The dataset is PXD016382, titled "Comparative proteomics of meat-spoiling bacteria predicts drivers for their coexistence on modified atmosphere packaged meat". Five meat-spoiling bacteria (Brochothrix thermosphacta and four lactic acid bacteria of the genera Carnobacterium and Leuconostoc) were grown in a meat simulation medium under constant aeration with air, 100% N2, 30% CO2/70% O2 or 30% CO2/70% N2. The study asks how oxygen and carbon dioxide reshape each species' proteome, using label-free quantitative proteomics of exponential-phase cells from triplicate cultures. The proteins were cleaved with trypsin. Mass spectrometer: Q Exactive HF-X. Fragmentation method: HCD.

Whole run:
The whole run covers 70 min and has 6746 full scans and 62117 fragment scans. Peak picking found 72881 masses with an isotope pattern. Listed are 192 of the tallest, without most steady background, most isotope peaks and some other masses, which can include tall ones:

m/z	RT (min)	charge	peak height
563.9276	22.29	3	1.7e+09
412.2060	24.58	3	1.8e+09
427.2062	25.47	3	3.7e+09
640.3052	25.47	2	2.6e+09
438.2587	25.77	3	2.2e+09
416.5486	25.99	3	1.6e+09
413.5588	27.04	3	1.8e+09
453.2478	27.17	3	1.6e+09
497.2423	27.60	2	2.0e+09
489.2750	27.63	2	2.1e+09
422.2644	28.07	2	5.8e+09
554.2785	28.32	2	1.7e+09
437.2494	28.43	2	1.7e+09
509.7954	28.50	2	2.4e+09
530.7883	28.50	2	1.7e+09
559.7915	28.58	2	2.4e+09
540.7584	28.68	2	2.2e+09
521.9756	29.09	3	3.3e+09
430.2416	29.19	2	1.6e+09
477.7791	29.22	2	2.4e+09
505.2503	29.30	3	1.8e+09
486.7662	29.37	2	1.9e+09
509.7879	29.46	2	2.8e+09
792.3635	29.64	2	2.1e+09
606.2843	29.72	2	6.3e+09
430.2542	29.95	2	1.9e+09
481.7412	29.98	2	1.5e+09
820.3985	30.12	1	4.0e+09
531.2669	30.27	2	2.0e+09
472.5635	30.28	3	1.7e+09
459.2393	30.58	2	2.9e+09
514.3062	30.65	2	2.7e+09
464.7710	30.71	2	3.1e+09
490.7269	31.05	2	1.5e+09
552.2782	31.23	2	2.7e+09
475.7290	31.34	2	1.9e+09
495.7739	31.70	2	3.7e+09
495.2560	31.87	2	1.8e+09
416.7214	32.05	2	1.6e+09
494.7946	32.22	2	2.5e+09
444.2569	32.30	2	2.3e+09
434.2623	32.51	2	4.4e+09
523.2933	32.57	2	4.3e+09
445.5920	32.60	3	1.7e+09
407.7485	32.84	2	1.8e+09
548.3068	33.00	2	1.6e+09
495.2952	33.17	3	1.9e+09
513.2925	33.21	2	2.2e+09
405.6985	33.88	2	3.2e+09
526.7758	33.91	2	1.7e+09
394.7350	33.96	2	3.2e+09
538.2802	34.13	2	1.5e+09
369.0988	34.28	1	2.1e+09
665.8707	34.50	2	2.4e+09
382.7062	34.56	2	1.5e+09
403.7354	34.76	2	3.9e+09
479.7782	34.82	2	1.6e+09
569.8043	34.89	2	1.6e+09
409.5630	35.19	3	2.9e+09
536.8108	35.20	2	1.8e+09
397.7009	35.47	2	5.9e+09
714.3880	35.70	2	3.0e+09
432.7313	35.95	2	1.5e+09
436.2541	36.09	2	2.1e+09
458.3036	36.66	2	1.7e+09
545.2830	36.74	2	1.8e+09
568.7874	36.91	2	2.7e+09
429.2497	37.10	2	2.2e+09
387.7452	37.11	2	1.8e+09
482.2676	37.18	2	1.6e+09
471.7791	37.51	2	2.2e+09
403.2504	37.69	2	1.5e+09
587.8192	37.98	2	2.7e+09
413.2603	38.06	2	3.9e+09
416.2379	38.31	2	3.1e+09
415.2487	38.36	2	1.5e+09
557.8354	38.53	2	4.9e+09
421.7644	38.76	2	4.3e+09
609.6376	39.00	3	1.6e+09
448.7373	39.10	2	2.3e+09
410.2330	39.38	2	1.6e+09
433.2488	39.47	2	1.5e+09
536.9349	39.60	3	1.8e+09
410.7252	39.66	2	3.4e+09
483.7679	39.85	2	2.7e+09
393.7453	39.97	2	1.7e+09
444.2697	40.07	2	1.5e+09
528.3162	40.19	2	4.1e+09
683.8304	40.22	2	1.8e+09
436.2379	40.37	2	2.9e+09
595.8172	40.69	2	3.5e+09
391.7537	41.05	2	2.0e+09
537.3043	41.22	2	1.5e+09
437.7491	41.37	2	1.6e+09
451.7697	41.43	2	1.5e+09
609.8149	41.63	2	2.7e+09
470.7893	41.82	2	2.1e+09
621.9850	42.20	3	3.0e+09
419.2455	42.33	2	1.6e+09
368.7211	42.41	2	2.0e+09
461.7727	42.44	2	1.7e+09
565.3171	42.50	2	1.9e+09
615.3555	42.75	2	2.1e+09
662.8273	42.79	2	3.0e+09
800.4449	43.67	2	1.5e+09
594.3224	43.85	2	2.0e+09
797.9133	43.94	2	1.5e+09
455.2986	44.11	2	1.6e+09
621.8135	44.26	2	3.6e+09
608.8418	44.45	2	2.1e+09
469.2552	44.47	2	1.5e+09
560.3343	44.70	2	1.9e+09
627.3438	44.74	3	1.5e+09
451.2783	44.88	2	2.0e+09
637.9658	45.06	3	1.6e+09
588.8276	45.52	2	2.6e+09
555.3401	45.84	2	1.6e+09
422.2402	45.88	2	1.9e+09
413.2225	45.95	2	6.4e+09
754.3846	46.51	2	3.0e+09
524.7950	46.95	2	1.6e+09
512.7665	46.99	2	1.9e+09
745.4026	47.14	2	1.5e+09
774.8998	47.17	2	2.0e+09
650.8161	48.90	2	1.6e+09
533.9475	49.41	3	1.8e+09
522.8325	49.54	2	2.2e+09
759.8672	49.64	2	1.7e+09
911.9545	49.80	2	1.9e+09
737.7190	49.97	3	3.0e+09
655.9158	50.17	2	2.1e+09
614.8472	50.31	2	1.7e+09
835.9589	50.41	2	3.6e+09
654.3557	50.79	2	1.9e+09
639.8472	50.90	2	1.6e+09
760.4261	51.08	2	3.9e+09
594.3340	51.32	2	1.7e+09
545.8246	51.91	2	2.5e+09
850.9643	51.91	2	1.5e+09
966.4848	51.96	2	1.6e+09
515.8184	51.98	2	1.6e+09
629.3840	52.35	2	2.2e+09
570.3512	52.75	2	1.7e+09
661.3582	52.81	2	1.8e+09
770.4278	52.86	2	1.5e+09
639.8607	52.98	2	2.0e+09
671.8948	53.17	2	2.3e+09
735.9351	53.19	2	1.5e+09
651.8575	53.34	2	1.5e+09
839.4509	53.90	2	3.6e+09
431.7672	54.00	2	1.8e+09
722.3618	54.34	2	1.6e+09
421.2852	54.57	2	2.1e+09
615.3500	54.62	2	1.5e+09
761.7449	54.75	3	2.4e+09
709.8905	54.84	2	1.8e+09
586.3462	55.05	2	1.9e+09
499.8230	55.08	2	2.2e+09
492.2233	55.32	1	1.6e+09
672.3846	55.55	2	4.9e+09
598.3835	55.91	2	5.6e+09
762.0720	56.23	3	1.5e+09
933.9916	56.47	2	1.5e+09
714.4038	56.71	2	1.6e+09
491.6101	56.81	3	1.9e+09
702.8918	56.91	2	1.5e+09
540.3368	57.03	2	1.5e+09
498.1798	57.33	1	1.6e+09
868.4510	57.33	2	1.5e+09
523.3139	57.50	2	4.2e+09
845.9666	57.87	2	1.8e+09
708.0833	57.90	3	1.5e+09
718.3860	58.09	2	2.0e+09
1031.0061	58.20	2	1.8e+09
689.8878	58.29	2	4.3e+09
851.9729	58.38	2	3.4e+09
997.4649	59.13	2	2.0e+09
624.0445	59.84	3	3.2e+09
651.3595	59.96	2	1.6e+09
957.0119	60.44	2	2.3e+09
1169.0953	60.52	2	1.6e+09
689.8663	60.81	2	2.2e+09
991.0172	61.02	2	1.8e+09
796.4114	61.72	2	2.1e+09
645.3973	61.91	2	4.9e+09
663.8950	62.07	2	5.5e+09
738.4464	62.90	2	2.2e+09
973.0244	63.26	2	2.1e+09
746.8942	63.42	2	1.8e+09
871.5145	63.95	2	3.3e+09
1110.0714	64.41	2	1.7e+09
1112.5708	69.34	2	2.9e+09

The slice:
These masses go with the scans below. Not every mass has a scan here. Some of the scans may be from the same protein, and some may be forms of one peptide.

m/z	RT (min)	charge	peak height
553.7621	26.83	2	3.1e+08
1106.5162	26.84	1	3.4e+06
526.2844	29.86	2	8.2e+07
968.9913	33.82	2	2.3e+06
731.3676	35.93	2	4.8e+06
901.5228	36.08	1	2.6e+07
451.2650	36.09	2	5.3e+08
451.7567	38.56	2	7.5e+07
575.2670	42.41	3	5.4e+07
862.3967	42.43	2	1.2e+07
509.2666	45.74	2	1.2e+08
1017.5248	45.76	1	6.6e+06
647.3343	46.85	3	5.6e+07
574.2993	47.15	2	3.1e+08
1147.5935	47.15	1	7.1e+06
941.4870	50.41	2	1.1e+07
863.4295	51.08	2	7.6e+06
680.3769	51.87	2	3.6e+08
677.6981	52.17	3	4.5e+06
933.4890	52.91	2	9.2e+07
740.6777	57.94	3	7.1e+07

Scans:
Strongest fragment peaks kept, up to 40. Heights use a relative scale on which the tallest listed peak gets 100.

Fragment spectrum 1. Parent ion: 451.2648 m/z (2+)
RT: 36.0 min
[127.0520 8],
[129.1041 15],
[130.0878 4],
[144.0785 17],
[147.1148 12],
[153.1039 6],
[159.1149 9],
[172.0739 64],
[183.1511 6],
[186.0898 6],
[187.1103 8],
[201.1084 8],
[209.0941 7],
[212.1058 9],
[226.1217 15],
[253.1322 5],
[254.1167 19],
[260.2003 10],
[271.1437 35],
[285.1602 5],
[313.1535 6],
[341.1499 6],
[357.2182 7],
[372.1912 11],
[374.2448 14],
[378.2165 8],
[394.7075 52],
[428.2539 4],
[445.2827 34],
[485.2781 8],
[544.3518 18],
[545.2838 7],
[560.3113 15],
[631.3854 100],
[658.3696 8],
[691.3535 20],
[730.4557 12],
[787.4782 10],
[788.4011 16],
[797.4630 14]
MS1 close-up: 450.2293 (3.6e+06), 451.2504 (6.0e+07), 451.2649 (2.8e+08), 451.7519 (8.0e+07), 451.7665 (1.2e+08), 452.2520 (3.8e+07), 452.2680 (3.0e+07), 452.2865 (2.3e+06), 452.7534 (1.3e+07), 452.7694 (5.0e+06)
What each peak is:
mz,ion
147.1148,y1
260.2003,y2
374.2448,y3
445.2827,y4
544.3518,y5
631.3854,y6
730.4557,y7
787.4782,y8
172.0739,b2
271.1437,b3
129.1041,y1-H2O
130.0878,y1-NH3
357.2182,y3-NH3
428.2539,y4-NH3
253.1322,b3-H2O
254.1167,b3-NH3
341.1499,b4-NH3
144.0785,a2
159.1149,int(VS-CO)
186.0898,int(AN)
187.1103,int(VS)
285.1602,int(VAN)
372.1912,int(SVAN)
Possible identities:
  NGVSVANLK: 0.99
Source protein: Peptidoglycan hydrolase (MX635_13425, A0AAW8RCK6)

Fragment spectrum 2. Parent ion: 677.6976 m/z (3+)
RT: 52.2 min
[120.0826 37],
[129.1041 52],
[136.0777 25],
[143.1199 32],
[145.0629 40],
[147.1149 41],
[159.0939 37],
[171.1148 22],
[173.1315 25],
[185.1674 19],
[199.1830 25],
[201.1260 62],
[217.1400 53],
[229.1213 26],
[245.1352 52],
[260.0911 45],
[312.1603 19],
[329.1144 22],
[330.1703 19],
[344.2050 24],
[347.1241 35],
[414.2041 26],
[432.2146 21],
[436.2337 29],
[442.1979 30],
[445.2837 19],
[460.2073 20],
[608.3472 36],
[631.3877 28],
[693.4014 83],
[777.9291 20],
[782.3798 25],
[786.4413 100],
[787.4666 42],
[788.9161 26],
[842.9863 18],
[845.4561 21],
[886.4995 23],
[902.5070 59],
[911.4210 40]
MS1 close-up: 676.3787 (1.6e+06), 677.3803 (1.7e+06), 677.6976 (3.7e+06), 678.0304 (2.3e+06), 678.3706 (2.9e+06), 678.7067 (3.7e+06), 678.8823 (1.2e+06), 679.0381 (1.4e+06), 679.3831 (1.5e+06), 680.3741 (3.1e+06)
Compared with scan 1, this peptide measures about 1129.56 Da heavier. Recurring here: that scan's y1, y4 and y6.
What each peak is:
mz,ion
147.1149,y1
445.2837,y4
631.3877,y6
902.5070,y9
608.3472,y12 2+
693.4014,y14 2+
786.4413,y15 2+
842.9863,y16 2+
886.4995,y17 2+
145.0629,b2
260.0911,b3
347.1241,b4
460.2073,b5
129.1041,y1-H2O
777.9291,y15-NH3 2+
329.1144,b4-H2O
442.1979,b5-H2O
432.2146,a5
143.1199,int(GI-CO)
171.1148,int(GI)
173.1315,int(SL-CO)
201.1260,int(SL)
159.0939,immonium W
Possible identities:
  SGDSLWGIANKN[Deamidated]GVSVANLK: 0.98
Source protein: Peptidoglycan hydrolase (MX635_13425, A0AAW8RCK6)

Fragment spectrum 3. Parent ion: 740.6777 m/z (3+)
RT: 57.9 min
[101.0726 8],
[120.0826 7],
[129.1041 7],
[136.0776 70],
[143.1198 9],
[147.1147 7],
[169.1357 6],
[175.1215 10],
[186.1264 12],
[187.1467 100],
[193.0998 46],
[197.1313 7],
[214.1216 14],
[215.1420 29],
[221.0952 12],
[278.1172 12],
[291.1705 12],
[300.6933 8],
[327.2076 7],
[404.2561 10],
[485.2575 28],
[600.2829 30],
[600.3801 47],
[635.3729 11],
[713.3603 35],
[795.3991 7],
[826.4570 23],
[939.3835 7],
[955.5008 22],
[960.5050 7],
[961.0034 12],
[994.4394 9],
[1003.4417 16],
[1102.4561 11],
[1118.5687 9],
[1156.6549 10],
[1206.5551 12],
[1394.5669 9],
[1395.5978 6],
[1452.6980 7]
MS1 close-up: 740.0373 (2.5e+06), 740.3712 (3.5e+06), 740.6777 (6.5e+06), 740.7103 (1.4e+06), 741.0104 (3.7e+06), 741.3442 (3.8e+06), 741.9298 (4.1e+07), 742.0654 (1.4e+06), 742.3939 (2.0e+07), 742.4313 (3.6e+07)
What each peak is:
mz,ion
175.1215,y1
485.2575,y3
600.2829,y4
826.4570,y6
955.5008,y7
1118.5687,y8
1452.6980,y11
1003.4417,y16 2+
215.1420,b2
939.3835,b9
1102.4561,b10
1394.5669,b12
994.4394,y16-H2O 2+
197.1313,b2-H2O
187.1467,a2
278.1172,int(NY)
120.0826,immonium F
136.0776,immonium Y
Possible identities:
  TLEDDGHGNYYEIIDYFR: 0.99
Source protein: Peptidoglycan hydrolase (MX635_13425, A0AAW8RCK6)

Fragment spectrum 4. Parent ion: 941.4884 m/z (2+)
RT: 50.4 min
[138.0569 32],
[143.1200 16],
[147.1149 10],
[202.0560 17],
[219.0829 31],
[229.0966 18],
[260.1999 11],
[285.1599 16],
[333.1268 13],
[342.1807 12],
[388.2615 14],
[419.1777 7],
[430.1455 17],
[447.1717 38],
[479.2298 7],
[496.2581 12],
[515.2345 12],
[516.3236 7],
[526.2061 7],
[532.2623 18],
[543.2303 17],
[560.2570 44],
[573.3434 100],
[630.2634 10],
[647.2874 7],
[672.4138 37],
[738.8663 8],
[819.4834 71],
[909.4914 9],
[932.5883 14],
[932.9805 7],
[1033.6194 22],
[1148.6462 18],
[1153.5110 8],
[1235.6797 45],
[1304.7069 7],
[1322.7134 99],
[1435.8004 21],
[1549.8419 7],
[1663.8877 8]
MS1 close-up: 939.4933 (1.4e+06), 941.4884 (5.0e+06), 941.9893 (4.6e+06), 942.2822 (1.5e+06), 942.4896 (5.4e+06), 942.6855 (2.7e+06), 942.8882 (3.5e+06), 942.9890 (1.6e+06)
What each peak is:
mz,ion
147.1149,y1
260.1999,y2
388.2615,y3
516.3236,y4
573.3434,y5
672.4138,y6
819.4834,y7
1033.6194,y9
1148.6462,y10
1235.6797,y11
1322.7134,y12
1435.8004,y13
1549.8419,y14
1663.8877,y15
219.0829,b2
333.1268,b3
447.1717,b4
560.2570,b5
647.2874,b6
1304.7069,y12-H2O
430.1455,b4-NH3
496.2581,b5-CH4SO
543.2303,b5-NH3
630.2634,b6-NH3
419.1777,a4
532.2623,a5
909.4914,prec-CH4SO 2+
932.9805,prec-NH3 2+
229.0966,int(NN)
285.1599,int(VGQ)
342.1807,int(NNL)
Possible identities:
  AM[Oxidation]NNLSSDTIFVGQQLK: 0.99
Source protein: Peptidoglycan hydrolase (MX635_13425, A0AAW8RCK6)

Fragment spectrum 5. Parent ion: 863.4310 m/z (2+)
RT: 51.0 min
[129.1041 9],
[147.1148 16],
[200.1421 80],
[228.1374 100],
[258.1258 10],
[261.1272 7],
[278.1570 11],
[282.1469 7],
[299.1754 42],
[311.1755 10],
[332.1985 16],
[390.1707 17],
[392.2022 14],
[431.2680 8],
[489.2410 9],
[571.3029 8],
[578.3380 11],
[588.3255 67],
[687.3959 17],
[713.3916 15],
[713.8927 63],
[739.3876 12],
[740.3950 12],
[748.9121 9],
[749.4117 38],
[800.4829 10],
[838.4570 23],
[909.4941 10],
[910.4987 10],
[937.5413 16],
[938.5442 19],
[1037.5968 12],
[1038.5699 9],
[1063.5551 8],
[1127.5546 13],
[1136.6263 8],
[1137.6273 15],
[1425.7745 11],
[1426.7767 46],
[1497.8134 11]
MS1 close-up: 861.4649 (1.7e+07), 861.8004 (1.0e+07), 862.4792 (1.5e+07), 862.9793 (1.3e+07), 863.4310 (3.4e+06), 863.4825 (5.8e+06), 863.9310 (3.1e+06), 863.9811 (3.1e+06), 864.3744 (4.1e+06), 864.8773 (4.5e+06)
What each peak is:
mz,ion
147.1148,y1
332.1985,y3
431.2680,y4
578.3380,y5
838.4570,y7
1127.5546,y10
258.1258,b2
129.1041,y1-H2O
1063.5551,y10-CH4SO
Possible identities:
  AWNNLSSDM[Oxidation]IFVGQK: 0.90
Source protein: Peptidoglycan hydrolase (MX635_13425, A0AAW8RCK6)
Apparently also in the isolation window: NIAPYEVHLVPVNMK/2 at m/z 862.48, with b2 228.1374, y2 278.1570, b3 299.1754, y3 392.2022, y5 588.3255, y6 687.3959, y7 800.4829, y8 937.5413, b10 1136.6263, y12 1425.7745

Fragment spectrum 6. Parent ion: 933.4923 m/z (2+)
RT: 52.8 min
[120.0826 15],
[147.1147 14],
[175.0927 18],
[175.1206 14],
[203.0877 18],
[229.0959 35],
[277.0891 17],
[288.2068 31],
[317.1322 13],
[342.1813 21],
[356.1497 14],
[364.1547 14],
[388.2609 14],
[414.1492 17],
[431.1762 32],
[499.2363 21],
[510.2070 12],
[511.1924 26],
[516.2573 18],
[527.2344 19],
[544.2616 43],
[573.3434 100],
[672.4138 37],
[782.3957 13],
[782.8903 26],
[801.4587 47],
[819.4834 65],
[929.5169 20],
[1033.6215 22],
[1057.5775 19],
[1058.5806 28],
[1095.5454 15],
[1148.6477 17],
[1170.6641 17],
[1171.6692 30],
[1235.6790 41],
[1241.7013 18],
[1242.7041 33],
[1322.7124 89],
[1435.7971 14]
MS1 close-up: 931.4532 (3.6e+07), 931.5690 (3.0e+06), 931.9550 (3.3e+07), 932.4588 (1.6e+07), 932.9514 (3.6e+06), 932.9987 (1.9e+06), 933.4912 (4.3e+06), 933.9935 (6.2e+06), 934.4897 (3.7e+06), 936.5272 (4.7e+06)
Against scan 4, the neutral mass is about 15.99 Da lighter. Recurring here: scan 4's y5, y6, y7, y9, y10, y11, y12 and y13. Shifted by that mass: that scan's b2 to 203.0877, b3 to 317.1322, b4 to 431.1762, b5 to 544.2616.
What each peak is:
mz,ion
147.1147,y1
388.2609,y3
573.3434,y5
672.4138,y6
819.4834,y7
1033.6215,y9
1148.6477,y10
1235.6790,y11
1322.7124,y12
1435.7971,y13
203.0877,b2
317.1322,b3
431.1762,b4
544.2616,b5
414.1492,b4-NH3
527.2344,b5-NH3
175.0927,a2
229.0959,int(NN)
342.1813,int(NNL)
120.0826,immonium F
Possible identities:
  AMNNLSSDTIFVGQQLK: 0.99
Source protein: Peptidoglycan hydrolase (MX635_13425, A0AAW8RCK6)

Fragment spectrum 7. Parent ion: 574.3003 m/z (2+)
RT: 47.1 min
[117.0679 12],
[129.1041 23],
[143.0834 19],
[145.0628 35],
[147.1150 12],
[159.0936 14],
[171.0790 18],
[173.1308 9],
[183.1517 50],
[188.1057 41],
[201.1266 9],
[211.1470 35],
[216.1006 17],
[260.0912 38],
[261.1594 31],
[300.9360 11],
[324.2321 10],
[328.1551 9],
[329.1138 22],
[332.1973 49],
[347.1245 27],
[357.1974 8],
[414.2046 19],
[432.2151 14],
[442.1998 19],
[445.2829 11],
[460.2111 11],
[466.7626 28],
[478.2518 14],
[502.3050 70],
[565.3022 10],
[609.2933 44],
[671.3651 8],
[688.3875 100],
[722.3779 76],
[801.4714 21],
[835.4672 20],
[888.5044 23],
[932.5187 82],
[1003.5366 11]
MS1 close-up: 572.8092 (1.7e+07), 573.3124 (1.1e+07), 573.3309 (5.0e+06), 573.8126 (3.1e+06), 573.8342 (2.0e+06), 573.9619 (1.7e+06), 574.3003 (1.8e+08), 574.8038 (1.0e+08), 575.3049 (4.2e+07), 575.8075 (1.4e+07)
Against scan 2, this peptide measures about 883.48 Da lighter. Recurring here: that scan's b2, b3, b4, b5 and y1.
What each peak is:
mz,ion
147.1150,y1
261.1594,y2
332.1973,y3
445.2829,y4
502.3050,y5
688.3875,y6
801.4714,y7
888.5044,y8
1003.5366,y9
145.0628,b2
260.0912,b3
347.1245,b4
460.2111,b5
129.1041,y1-H2O
671.3651,y6-NH3
329.1138,b4-H2O
442.1998,b5-H2O
117.0679,a2
432.2151,a5
173.1308,int(SL-CO)
201.1266,int(SL)
357.1974,int(LWG)
159.0936,immonium W
Possible identities:
  SGDSLWGIANK: 0.99
Source protein: Peptidoglycan hydrolase (MX635_13425, A0AAW8RCK6)

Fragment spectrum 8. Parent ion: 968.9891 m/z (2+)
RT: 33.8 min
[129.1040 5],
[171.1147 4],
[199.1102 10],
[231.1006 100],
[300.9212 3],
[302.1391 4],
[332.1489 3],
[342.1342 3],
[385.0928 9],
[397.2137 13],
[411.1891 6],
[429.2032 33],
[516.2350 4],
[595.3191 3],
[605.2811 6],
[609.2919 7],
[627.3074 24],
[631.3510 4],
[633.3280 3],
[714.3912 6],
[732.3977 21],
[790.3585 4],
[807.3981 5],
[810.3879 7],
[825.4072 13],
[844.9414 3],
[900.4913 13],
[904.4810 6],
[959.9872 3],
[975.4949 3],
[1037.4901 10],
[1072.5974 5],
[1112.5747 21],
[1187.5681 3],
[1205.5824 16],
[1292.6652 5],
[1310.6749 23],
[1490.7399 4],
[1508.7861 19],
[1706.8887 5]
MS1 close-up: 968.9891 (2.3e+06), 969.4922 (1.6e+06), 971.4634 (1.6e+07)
What each peak is:
mz,ion
332.1489,y3
429.2032,y4
627.3074,y6
825.4072,y8
1037.4901,y10
1205.5824,y12
631.3510,b7
732.3977,b8
900.4913,b10
1112.5747,b12
1310.6749,b14
1508.7861,b16
199.1102,y2-H2O
411.1891,y4-H2O
609.2919,y6-H2O
807.3981,y8-H2O
1187.5681,y12-H2O
714.3912,b8-H2O
1292.6652,b14-H2O
959.9872,prec-H2O 2+
397.2137,int(PTPT)
Possible identities:
  VKGGSTTTPAPDPTPTPDPT: 0.90
Source protein: Peptidoglycan hydrolase (MX635_13425, A0AAW8RCK6)

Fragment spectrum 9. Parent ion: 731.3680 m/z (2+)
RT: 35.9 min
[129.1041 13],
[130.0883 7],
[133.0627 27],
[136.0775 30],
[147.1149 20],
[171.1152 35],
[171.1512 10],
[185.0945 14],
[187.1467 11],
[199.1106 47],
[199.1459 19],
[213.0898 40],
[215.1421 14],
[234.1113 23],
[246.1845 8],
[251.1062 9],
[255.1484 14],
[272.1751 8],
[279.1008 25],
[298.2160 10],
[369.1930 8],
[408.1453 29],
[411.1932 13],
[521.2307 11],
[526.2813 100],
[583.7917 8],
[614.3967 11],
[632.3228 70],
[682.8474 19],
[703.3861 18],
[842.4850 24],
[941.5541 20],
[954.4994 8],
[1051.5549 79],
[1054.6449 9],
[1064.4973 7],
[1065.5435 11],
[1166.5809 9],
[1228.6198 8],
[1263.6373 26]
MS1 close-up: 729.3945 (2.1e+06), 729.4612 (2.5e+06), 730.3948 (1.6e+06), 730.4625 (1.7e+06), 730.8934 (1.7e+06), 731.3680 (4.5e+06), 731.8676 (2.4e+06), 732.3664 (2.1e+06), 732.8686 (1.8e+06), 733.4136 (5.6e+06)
What each peak is:
mz,ion
147.1149,y1
246.1845,y2
954.4994,y9
1051.5549,y10
526.2813,y10 2+
1166.5809,y11
583.7917,y11 2+
1263.6373,y12
632.3228,y12 2+
682.8474,y13 2+
199.1106,b2
411.1932,b4
129.1041,y1-H2O
130.0883,y1-NH3
171.1152,a2
185.0945,int(PD-CO)
213.0898,int(PD)
136.0775,immonium Y
Possible identities:
  PTPDPGNSSVYTVK: 0.90
Source protein: Peptidoglycan hydrolase (MX635_13425, A0AAW8RCK6)

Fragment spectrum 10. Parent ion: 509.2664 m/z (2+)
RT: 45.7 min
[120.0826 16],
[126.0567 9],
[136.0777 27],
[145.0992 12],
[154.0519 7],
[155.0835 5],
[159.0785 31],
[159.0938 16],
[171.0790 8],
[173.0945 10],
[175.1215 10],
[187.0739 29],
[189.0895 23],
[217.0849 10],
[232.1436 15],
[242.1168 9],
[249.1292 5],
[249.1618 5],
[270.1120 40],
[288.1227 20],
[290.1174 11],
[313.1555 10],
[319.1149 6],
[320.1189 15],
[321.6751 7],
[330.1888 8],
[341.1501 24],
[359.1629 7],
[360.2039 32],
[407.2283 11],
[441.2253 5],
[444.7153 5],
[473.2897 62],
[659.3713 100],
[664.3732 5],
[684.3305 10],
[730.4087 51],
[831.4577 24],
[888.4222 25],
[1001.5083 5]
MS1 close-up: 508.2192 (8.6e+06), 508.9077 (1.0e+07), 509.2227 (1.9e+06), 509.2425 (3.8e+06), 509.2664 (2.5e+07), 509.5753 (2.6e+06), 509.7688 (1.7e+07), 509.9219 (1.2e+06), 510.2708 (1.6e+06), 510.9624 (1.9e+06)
What each peak is:
mz,ion
175.1215,y1
232.1436,y2
360.2039,y3
473.2897,y4
659.3713,y5
330.1888,y5 2+
730.4087,y6
831.4577,y7
187.0739,b2
288.1227,b3
359.1629,b4
321.6751,y5-NH3 2+
407.2283,y7-H2O 2+
270.1120,b3-H2O
341.1501,b4-H2O
159.0785,a2
145.0992,int(AT-CO)
155.0835,int(AT-H2O)
173.0945,int(AT)
159.0938,immonium W
Possible identities:
  DATAWLQGR: 0.99
Source protein: Peptidoglycan hydrolase (MX635_13425, A0AAW8RCK6)
Apparently also in the isolation window: SEGSYIGFGWHER/3 at m/z 508.91, with b2 217.0849, y3 441.2253, y5 684.3305, y7 888.4222, y8 1001.5083

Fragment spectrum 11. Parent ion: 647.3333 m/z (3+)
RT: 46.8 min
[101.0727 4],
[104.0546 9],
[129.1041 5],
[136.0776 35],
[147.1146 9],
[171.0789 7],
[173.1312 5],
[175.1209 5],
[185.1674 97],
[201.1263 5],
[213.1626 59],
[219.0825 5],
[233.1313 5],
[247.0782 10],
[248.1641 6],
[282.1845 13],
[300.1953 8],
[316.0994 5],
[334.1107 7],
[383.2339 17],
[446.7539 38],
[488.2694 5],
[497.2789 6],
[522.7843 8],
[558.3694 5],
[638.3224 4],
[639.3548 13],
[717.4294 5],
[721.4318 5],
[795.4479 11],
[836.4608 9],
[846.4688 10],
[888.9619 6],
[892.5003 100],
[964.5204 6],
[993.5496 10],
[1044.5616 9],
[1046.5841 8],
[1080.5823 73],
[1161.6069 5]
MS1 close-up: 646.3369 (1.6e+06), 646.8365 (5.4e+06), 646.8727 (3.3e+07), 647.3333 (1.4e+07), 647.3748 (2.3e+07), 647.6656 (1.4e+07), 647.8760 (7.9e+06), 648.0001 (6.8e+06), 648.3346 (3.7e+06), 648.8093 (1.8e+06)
What each peak is:
mz,ion
147.1146,y1
558.3694,y5
721.4318,y6
836.4608,y7
964.5204,y8
888.9619,y15 2+
129.1041,y1-H2O
233.1313,a2
101.0727,immonium Q
136.0776,immonium Y
Possible identities:
  YPSYHQSLQDYAQVIK: 0.90
Source protein: Peptidoglycan hydrolase (MX635_13425, A0AAW8RCK6)
Apparently also in the isolation window: MDSLEQELVTK/2 at m/z 646.84, with b2 247.0782, y2 248.1641, b3 334.1107, y7 846.4688, y9 1046.5841, y10 1161.6069

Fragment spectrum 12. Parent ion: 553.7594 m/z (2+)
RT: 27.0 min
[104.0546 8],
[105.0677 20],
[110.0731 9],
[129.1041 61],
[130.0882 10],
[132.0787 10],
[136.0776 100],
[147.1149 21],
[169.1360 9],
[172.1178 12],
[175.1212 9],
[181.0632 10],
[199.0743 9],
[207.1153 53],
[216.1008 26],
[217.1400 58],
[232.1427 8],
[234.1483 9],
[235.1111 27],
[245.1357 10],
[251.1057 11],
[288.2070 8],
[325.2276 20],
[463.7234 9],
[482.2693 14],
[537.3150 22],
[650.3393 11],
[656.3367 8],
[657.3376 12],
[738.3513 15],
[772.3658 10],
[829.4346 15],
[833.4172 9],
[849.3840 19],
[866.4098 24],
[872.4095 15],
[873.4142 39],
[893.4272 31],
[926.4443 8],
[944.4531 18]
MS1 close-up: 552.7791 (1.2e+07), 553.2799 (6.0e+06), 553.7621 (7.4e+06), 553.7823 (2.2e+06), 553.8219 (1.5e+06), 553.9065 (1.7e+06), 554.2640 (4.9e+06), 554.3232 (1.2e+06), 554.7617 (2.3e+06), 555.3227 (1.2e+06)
What each peak is:
mz,ion
147.1149,y1
234.1483,y2
656.3367,y6
872.4095,y8
235.1111,b2
129.1041,y1-H2O
130.0882,y1-NH3
207.1153,a2
136.0776,immonium Y
Possible identities:
  YATDTSYASK: 0.90
Source protein: Peptidoglycan hydrolase (MX635_13425, A0AAW8RCK6)

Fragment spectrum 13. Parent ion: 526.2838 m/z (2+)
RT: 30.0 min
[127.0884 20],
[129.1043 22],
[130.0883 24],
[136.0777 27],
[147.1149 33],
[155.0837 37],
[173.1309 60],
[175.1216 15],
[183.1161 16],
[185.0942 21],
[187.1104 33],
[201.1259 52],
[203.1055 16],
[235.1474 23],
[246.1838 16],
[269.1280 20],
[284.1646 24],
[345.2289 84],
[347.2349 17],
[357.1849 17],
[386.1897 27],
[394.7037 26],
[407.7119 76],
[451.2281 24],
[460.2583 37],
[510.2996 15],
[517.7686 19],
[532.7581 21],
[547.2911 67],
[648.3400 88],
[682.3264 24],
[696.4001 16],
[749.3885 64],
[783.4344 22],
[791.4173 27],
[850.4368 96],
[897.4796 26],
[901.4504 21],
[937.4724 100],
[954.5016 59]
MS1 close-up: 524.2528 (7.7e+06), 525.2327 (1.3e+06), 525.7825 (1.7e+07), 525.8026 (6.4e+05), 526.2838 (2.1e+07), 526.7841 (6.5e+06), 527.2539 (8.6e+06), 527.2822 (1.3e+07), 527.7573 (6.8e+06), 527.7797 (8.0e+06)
Against scan 9, the neutral mass is about 410.17 Da lighter. Shared peaks include that scan's y1, y2 and y9.
What each peak is:
mz,ion
147.1149,y1
246.1838,y2
347.2349,y3
510.2996,y4
696.4001,y6
783.4344,y7
897.4796,y8
954.5016,y9
155.0837,b2
269.1280,b3
129.1043,y1-H2O
130.0883,y1-NH3
937.4724,y9-NH3
127.0884,a2
517.7686,prec-NH3 2+
451.2281,int(SVYT)
136.0777,immonium Y
Possible identities:
  PGNSSVYTVK: 0.99
Source protein: Peptidoglycan hydrolase (MX635_13425, A0AAW8RCK6)

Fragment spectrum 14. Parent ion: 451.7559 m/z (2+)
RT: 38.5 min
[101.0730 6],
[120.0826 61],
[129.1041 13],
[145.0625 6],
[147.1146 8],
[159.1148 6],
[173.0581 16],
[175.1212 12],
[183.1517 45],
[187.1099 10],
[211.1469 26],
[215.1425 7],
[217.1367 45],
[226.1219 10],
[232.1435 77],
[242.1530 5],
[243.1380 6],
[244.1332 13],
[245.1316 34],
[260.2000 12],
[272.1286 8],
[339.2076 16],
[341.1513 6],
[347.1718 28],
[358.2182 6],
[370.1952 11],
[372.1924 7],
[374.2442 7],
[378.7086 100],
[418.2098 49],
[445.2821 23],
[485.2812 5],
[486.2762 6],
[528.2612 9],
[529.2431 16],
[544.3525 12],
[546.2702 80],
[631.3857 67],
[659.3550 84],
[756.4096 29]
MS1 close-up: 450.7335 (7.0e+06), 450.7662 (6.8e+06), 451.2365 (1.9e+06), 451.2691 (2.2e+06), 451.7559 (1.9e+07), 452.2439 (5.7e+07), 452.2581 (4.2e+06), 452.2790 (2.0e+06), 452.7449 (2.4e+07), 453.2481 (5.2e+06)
Against scan 1, this peptide measures about 0.98 Da heavier. Shared peaks include scan 1's y1, y2, y3, y4, y5 and y6. Shifted by that mass: that scan's b2 to 173.0581, b3 to 272.1286.
What each peak is:
mz,ion
147.1146,y1
260.2000,y2
374.2442,y3
445.2821,y4
544.3525,y5
631.3857,y6
173.0581,b2
272.1286,b3
129.1041,y1-H2O
341.1513,b4-H2O
145.0625,a2
244.1332,a3
Possible identities:
  N[Deamidated]GVSVANLK: 0.98
Source protein: Peptidoglycan hydrolase (MX635_13425, A0AAW8RCK6)

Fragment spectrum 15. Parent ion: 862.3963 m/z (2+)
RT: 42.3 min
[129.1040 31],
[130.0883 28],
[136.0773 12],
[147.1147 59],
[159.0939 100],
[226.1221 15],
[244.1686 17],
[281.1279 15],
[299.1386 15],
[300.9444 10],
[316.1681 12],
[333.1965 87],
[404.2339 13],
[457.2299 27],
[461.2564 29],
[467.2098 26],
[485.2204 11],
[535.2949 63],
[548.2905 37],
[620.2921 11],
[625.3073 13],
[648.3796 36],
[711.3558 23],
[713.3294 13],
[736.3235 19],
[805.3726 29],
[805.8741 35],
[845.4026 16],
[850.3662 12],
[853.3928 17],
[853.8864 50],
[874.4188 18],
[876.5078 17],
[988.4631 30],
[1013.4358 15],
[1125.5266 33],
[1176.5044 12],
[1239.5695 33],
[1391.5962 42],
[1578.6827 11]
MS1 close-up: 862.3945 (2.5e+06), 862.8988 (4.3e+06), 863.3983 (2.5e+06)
What each peak is:
mz,ion
147.1147,y1
333.1965,y2
404.2339,y3
461.2564,y4
548.2905,y5
711.3558,y6
874.4188,y7
988.4631,y8
1125.5266,y9
1239.5695,y10
620.2921,y10 2+
713.3294,y11 2+
805.3726,y13 2+
299.1386,b4
485.2204,b5
736.3235,b7
850.3662,b8
1013.4358,b9
1176.5044,b10
1391.5962,b13
129.1040,y1-H2O
130.0883,y1-NH3
316.1681,y2-NH3
281.1279,b4-H2O
467.2098,b5-H2O
853.3928,prec-H2O 2+
853.8864,prec-NH3 2+
136.0773,immonium Y
159.0939,immonium W
805.8741,y13 2+ isotope
Possible identities:
  GGPSWNHNYYSGAWK: 0.99
Source protein: Peptidoglycan hydrolase (MX635_13425, A0AAW8RCK6)

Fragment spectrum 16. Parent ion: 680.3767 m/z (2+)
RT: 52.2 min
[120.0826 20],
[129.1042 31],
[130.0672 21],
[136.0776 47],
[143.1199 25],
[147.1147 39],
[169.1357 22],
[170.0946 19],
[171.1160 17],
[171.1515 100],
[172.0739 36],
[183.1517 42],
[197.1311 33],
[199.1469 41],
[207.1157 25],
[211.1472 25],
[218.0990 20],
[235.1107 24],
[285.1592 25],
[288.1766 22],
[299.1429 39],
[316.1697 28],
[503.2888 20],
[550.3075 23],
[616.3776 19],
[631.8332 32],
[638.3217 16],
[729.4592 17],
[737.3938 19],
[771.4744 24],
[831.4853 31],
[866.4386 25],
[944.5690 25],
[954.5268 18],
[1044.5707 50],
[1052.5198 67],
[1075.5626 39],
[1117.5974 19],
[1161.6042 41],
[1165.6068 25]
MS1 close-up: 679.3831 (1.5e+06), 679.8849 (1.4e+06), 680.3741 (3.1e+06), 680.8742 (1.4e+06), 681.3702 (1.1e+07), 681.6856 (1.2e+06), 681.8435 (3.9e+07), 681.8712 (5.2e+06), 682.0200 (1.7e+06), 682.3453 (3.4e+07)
What each peak is:
mz,ion
147.1147,y1
1161.6042,y11
199.1469,b2
171.1515,a2
Possible identities:
  VVSGDSLWAIANK: 0.60
Source protein: Peptidoglycan hydrolase (MX635_13425, A0AAW8RCK6), if the peptide is right

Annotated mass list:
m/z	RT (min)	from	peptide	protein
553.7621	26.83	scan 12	YATDTSYASK	Peptidoglycan hydrolase (A0AAW8RCK6)
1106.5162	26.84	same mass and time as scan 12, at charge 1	YATDTSYASK	Peptidoglycan hydrolase (A0AAW8RCK6)
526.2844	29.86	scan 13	PGNSSVYTVK	Peptidoglycan hydrolase (A0AAW8RCK6)
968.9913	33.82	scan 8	VKGGSTTTPAPDPTPTPDPT	Peptidoglycan hydrolase (A0AAW8RCK6)
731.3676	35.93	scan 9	PTPDPGNSSVYTVK	Peptidoglycan hydrolase (A0AAW8RCK6)
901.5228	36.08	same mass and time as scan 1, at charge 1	NGVSVANLK	Peptidoglycan hydrolase (A0AAW8RCK6)
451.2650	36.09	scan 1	NGVSVANLK	Peptidoglycan hydrolase (A0AAW8RCK6)
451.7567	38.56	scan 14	N[Deamidated]GVSVANLK	Peptidoglycan hydrolase (A0AAW8RCK6)
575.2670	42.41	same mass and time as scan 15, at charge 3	GGPSWNHNYYSGAWK	Peptidoglycan hydrolase (A0AAW8RCK6)
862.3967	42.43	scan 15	GGPSWNHNYYSGAWK	Peptidoglycan hydrolase (A0AAW8RCK6)
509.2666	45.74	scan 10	DATAWLQGR	Peptidoglycan hydrolase (A0AAW8RCK6)
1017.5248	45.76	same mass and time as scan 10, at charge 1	DATAWLQGR	Peptidoglycan hydrolase (A0AAW8RCK6)
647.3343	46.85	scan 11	YPSYHQSLQDYAQVIK	Peptidoglycan hydrolase (A0AAW8RCK6)
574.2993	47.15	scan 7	SGDSLWGIANK	Peptidoglycan hydrolase (A0AAW8RCK6)
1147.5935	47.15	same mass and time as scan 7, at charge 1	SGDSLWGIANK	Peptidoglycan hydrolase (A0AAW8RCK6)
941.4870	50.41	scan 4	AM[Oxidation]NNLSSDTIFVGQQLK	Peptidoglycan hydrolase (A0AAW8RCK6)
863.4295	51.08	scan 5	AWNNLSSDM[Oxidation]IFVGQK	Peptidoglycan hydrolase (A0AAW8RCK6)
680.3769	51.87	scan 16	VVSGDSLWAIANK (uncertain)	Peptidoglycan hydrolase (A0AAW8RCK6), if the peptide is right
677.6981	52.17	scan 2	SGDSLWGIANKN[Deamidated]GVSVANLK	Peptidoglycan hydrolase (A0AAW8RCK6)
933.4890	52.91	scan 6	AMNNLSSDTIFVGQQLK	Peptidoglycan hydrolase (A0AAW8RCK6)
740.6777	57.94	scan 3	TLEDDGHGNYYEIIDYFR	Peptidoglycan hydrolase (A0AAW8RCK6)

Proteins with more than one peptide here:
- Scans 1, 2, 3, 4, 5, 6, 7, 8, 9, 10, 11, 12, 13, 14 and 15: 13 peptides of Peptidoglycan hydrolase (MX635_13425, A0AAW8RCK6). These scans cover residues 234-251, 253-283, 291-309 and 386-469 of its 746 residues. Scan 16 may belong here too.